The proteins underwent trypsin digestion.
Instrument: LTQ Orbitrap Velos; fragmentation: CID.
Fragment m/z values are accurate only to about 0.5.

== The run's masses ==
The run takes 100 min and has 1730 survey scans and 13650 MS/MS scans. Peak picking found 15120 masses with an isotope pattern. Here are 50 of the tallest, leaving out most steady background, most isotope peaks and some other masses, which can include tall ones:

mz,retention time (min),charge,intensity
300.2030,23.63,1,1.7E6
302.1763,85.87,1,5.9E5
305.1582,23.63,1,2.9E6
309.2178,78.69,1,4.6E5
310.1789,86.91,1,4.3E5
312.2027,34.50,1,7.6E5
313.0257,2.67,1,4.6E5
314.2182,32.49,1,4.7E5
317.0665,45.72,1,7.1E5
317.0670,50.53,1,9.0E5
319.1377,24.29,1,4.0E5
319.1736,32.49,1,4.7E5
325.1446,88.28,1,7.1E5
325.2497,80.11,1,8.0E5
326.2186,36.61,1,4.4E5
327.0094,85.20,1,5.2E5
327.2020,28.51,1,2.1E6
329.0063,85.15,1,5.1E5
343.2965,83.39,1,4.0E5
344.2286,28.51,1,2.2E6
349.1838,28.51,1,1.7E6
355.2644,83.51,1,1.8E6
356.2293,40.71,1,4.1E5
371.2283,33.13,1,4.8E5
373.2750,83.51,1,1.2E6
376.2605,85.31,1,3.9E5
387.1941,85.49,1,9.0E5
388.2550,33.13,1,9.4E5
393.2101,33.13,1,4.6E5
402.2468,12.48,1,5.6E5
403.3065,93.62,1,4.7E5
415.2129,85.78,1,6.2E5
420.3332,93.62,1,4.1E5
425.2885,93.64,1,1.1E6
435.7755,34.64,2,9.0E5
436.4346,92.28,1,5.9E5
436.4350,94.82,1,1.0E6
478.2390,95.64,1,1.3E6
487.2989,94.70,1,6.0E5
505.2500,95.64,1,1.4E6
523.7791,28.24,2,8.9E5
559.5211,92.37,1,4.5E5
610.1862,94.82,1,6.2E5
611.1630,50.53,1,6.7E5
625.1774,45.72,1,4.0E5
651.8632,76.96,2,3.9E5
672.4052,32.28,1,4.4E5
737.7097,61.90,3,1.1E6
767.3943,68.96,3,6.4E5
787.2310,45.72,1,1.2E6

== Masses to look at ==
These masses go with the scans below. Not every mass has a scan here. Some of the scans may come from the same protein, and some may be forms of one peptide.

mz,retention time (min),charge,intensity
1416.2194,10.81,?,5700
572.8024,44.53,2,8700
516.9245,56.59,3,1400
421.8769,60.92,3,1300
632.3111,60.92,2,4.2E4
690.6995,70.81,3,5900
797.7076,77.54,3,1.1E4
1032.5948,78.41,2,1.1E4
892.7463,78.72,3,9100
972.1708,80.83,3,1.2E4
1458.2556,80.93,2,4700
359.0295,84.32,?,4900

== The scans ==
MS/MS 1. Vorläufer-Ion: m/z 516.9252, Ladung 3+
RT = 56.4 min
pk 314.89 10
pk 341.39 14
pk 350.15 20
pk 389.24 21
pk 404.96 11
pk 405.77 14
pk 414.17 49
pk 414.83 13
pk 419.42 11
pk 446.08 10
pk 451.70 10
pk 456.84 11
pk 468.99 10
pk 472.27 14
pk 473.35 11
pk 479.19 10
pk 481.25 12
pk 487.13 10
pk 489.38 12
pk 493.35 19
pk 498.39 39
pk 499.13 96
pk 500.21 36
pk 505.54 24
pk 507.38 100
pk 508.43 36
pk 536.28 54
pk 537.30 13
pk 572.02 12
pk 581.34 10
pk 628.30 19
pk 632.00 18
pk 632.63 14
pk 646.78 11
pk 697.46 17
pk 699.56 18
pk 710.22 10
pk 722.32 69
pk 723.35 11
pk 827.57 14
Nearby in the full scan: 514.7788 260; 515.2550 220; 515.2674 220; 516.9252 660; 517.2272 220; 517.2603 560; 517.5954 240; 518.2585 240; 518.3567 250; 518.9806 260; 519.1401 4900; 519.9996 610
Peptide call: ERNVQ[+0.9840]AQWFDVR (confidence 0.50); else ERN[+0.9840]VQAQWFDVR (confidence 0.50)
Too few site-determining ions to place the modification firmly.
Fragment annotation for the first candidate: 389.24 [y3], 536.28 [y4], 722.32 [y5], 632.63 [y10++], 499.13 [b4], 628.30 [b5], 314.89 [b5++], 350.15 [b6++], 414.17 [b7++], 507.38 [b8++], 481.25 [b4-H2O], 498.39 [b8-H2O++], 500.21 [b4 13C], 537.30 [y4 13C], 723.35 [y5 13C]

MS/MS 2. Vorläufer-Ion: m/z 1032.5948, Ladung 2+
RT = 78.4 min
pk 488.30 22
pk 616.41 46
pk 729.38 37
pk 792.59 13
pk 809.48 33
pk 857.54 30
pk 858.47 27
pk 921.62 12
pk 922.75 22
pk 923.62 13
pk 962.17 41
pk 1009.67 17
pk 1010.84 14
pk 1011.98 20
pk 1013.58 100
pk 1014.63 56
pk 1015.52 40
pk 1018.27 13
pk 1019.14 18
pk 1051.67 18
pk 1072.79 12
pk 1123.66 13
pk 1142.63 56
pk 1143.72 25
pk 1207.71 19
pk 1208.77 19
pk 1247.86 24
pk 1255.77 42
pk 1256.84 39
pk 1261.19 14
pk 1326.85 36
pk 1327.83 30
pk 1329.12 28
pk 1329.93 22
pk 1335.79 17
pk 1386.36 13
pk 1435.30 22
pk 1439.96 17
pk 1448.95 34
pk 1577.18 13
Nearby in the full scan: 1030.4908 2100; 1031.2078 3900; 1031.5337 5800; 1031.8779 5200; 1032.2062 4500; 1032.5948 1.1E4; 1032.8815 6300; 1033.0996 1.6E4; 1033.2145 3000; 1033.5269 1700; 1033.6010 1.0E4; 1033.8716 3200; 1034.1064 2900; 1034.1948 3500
Peptide call: no peptide assigned

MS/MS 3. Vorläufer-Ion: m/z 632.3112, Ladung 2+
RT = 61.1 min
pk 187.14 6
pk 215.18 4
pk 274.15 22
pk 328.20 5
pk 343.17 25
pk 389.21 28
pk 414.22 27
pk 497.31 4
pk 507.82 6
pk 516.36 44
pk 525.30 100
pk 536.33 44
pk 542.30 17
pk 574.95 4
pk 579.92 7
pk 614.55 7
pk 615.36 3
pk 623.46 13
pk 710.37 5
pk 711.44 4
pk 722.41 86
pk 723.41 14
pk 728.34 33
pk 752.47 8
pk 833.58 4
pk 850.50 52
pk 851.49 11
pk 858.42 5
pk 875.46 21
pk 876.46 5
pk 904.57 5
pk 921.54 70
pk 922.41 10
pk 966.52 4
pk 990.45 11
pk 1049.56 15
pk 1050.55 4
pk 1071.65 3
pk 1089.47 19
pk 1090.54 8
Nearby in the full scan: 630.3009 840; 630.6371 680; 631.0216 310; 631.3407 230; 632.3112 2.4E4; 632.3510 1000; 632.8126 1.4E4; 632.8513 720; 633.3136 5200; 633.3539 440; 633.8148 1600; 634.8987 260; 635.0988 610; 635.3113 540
Peptide call: N[+0.9840]VQAQWFDVR (confidence 0.99)
Fragment annotation: 274.15 [y2], 389.21 [y3], 536.33 [y4], 722.41 [y5], 850.50 [y6], 921.54 [y7], 1049.56 [y8], 574.95 [y9++], 215.18 [b2], 343.17 [b3], 414.22 [b4], 542.30 [b5], 728.34 [b6], 875.46 [b7], 990.45 [b8], 1089.47 [b9], 904.57 [y7-NH3], 516.36 [y8-H2O++], 710.37 [b6-H2O], 858.42 [b7-NH3], 1071.65 [b9-H2O], 187.14 [a2], 525.30 [y8++ or b5-NH3], 623.46 [precursor-H2O++], 723.41 [y5 13C], 851.49 [y6 13C], 876.46 [b7 13C], 922.41 [y7 13C], 1050.55 [y8 13C], 1090.54 [b9 13C]

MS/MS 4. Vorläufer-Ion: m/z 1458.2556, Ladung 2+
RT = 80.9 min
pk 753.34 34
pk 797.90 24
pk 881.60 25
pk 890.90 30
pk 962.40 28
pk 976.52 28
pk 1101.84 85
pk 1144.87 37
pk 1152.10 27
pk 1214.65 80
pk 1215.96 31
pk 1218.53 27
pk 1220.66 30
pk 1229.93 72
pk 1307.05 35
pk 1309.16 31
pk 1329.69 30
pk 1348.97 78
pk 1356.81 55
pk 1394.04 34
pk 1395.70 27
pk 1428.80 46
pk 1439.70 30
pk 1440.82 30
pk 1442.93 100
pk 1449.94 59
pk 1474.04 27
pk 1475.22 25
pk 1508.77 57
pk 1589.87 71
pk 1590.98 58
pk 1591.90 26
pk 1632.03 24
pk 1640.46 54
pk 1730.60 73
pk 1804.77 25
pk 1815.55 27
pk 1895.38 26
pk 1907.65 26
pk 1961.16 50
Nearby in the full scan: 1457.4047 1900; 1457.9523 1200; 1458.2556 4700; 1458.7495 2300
Peptide call: EAIEQVLATGVDVFLDIDWQGAQQIR with an M+1 precursor (confidence 0.60); else other (confidence 0.40)
Fragment annotation: 1214.65 [y10], 1329.69 [y11], 1442.93 [y12], 1589.87 [y13], 1590.98 [y13 13C]

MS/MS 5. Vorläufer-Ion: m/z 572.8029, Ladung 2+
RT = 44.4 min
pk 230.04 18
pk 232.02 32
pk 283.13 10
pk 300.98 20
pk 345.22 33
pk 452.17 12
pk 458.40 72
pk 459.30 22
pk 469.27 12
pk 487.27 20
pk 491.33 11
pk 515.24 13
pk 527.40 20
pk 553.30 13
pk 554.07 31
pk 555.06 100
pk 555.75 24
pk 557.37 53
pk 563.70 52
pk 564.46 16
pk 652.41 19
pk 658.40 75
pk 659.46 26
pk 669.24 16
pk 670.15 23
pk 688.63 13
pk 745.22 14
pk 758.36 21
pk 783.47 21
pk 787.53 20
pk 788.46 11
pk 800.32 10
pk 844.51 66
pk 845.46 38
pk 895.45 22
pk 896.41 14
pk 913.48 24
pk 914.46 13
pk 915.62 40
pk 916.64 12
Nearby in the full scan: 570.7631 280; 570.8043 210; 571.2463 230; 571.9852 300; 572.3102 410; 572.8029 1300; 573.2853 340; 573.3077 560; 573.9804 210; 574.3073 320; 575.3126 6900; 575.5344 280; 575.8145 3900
Peptide call: N[+0.9840]NAGETVLLGR (confidence 0.70); else NN[+0.9840]AGETVLLGR (confidence 0.25)
Too few site-determining ions to place the modification firmly.
Fragment annotation for the first candidate: 232.02 [y2], 345.22 [y3], 458.40 [y4], 557.37 [y5], 658.40 [y6], 787.53 [y7], 844.51 [y8], 915.62 [y9], 515.24 [y10++], 230.04 [b2], 300.98 [b3], 487.27 [b5], 800.32 [b8], 913.48 [b9], 283.13 [b3-H2O], 469.27 [b5-H2O], 669.24 [b7-H2O], 783.47 [b8-NH3], 895.45 [b9-H2O], 563.70 [precursor-H2O++], 459.30 [y4 13C], 659.46 [y6 13C], 788.46 [y7 13C], 845.46 [y8 13C], 914.46 [b9 13C], 916.64 [y9 13C]

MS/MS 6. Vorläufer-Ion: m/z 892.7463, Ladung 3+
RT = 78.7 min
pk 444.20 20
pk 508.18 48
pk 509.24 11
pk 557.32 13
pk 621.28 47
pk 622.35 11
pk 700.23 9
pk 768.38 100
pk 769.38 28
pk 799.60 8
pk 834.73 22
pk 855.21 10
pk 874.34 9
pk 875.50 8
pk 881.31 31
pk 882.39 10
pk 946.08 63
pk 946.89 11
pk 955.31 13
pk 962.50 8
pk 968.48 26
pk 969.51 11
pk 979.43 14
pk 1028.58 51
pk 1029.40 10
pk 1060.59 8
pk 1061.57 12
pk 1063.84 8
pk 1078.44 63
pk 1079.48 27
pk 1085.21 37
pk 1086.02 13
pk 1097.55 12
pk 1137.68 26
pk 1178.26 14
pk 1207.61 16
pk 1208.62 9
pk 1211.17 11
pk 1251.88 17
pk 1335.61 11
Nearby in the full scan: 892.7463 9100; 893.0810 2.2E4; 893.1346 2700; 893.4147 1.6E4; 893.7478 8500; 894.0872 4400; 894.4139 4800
Peptide call: ALAFFNDEAVEQDEESLFLWM[+15.9949]R (confidence 0.98)
Fragment annotation: 508.18 [y3], 621.28 [y4], 768.38 [y5], 881.31 [y6], 968.48 [y7], 1097.55 [y8], 799.60 [y12++], 1063.84 [y17++], 1137.68 [y18++], 1211.17 [y19++], 979.43 [b9], 1078.44 [b10], 1207.61 [b11], 1335.61 [b12], 855.21 [b15++], 955.31 [b17++], 1028.58 [b18++], 1085.21 [b19++], 1178.26 [b20++], 1251.88 [b21++], 962.50 [b9-NH3], 1060.59 [b10-H2O], 1061.57 [b10-NH3], 946.08 [b17-H2O++], 509.24 [y3 13C], 622.35 [y4 13C], 769.38 [y5 13C], 882.39 [y6 13C], 969.51 [y7 13C], 1208.62 [b11 13C]

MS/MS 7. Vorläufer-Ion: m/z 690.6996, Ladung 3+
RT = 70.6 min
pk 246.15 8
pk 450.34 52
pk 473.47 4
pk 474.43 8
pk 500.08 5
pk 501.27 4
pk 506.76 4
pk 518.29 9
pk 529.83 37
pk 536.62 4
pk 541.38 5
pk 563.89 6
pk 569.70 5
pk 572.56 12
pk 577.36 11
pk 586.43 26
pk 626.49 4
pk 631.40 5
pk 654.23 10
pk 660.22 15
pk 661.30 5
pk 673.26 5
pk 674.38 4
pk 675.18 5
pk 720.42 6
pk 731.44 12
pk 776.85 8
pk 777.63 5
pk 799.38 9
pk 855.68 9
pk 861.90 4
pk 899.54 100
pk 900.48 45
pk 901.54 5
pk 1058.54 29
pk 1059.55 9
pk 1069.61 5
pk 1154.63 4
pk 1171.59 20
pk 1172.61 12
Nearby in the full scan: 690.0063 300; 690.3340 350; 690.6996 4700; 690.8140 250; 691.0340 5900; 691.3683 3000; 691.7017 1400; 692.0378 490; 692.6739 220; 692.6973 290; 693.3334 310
Peptide call: LM[+15.9949]SAVLNQQGLPAAWLDAR (confidence 0.99)
Fragment annotation: 246.15 [y2], 474.43 [y4], 660.22 [y5], 731.44 [y6], 899.54 [y8], 450.34 [y8++], 506.76 [y9++], 1069.61 [y10], 720.42 [y13++], 776.85 [y14++], 861.90 [y16++], 518.29 [b5], 631.40 [b6], 1058.54 [b10], 529.83 [b10++], 1171.59 [b11], 586.43 [b11++], 799.38 [b15++], 855.68 [b16++], 1154.63 [b11-NH3], 577.36 [b11-H2O++], 661.30 [y5 13C], 900.48 [y8 13C], 1059.55 [b10 13C], 1172.61 [b11 13C]

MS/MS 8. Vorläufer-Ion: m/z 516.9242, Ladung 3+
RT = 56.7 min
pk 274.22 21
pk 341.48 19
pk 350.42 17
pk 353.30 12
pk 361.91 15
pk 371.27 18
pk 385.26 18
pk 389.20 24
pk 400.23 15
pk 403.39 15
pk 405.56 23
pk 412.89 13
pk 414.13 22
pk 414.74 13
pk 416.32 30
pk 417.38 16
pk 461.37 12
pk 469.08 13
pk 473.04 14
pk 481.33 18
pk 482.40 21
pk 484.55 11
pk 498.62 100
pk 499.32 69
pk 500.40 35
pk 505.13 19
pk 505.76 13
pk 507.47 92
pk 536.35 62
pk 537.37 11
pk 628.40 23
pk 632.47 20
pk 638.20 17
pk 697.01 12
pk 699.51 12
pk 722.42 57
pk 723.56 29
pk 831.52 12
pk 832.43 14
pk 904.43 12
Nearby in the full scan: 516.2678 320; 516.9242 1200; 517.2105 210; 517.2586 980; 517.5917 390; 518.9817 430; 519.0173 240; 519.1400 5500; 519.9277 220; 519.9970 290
Against scan 3, the neutral mass is about 285.14 Da heavier. Recurring here: that scan's y2, y3, y4 and y5. Shifted by that mass: scan 3's b3 to 628.40 (b5 here), b4 to 699.51 (b6 here).
Peptide call: ERNVQ[+0.9840]AQWFDVR (confidence 0.70); else ERN[+0.9840]VQAQWFDVR (confidence 0.30)
Too few site-determining ions to place the modification firmly.
Fragment annotation for the first candidate: 274.22 [y2], 389.20 [y3], 536.35 [y4], 722.42 [y5], 361.91 [y5++], 461.37 [y7++], 632.47 [y10++], 400.23 [b3], 499.32 [b4], 628.40 [b5], 699.51 [b6], 350.42 [b6++], 507.47 [b8++], 371.27 [y3-H2O], 481.33 [b4-H2O], 537.37 [y4 13C], 723.56 [y5 13C]

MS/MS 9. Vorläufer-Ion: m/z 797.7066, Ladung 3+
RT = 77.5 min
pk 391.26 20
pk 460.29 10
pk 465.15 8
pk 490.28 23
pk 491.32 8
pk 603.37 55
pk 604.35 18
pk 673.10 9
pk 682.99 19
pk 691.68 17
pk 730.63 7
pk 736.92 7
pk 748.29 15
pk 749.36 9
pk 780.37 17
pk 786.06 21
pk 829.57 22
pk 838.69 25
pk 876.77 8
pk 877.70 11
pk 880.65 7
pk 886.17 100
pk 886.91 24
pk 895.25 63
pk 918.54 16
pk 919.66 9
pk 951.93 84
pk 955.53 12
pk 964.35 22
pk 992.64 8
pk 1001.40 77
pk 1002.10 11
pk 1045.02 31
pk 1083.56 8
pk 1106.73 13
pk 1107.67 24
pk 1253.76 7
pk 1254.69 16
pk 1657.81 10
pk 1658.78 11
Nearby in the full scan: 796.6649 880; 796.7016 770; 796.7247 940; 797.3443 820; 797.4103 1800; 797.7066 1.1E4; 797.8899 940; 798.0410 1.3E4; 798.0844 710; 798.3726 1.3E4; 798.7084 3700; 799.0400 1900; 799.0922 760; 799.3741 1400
Peptide call: VAFM[+15.9949]PWN[+0.9840]GYNFEDSILVSER (confidence 0.50); else VAFM[+15.9949]PWNGYN[+0.9840]FEDSILVSER (confidence 0.35); else other (confidence 0.15)
Too few site-determining ions to place the modification firmly.
Fragment annotation for the first candidate: 391.26 [y3], 490.28 [y4], 603.37 [y5], 918.54 [y8], 964.35 [y16++], 465.15 [b4], 748.29 [b6], 1083.56 [b9], 673.10 [b11++], 838.69 [b14++], 895.25 [b15++], 1001.40 [b17++], 786.06 [b13-H2O++], 829.57 [b14-H2O++], 886.17 [b15-H2O++], 491.32 [y4 13C], 604.35 [y5 13C], 749.36 [b6 13C], 919.66 [y8 13C]

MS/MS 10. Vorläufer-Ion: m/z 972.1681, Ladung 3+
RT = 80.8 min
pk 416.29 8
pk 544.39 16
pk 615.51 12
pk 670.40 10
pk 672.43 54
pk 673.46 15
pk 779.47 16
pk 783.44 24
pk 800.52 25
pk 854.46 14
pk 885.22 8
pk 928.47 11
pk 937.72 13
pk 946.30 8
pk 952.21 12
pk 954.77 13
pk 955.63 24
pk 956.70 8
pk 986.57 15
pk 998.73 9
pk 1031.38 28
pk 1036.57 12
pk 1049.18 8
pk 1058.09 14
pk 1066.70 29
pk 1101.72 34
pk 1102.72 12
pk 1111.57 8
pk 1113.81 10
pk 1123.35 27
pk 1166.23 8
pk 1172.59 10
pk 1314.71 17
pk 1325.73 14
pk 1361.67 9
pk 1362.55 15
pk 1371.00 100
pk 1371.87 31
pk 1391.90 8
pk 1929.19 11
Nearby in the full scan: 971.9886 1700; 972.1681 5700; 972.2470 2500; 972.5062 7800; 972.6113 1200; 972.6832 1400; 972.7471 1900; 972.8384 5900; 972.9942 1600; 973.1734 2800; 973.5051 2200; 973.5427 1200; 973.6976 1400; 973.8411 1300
Peptide call: EAIEQVLATGVDVFLDIDWQGAQQIR (confidence 0.99)
Fragment annotation: 416.29 [y3], 544.39 [y4], 615.51 [y5], 672.43 [y6], 800.52 [y7], 986.57 [y8], 1101.72 [y9], 952.21 [y16++], 1031.38 [y18++], 1066.70 [y19++], 1123.35 [y20++], 1172.59 [y21++], 670.40 [b6], 783.44 [b7], 854.46 [b8], 955.63 [b9], 1111.57 [b11], 1325.73 [b13], 1929.19 [b18], 1371.00 [b25++], 1049.18 [b19-H2O++], 1361.67 [b25-H2O++], 673.46 [y6 13C], 956.70 [b9 13C], 1102.72 [y9 13C]

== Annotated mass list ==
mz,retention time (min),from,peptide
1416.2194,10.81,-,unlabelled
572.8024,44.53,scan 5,N[+0.9840]NAGETVLLGR (site uncertain)
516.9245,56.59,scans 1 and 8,ERNVQ[+0.9840]AQWFDVR (site uncertain)
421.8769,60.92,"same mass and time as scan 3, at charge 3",N[+0.9840]VQAQWFDVR
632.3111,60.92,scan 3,N[+0.9840]VQAQWFDVR
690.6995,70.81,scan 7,LM[+15.9949]SAVLNQQGLPAAWLDAR
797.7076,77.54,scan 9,VAFM[+15.9949]PWN[+0.9840]GYNFEDSILVSER (site uncertain)
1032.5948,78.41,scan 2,unlabelled
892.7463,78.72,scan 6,ALAFFNDEAVEQDEESLFLWM[+15.9949]R
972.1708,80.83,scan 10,EAIEQVLATGVDVFLDIDWQGAQQIR
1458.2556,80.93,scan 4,EAIEQVLATGVDVFLDIDWQGAQQIR with an M+1 precursor (uncertain)
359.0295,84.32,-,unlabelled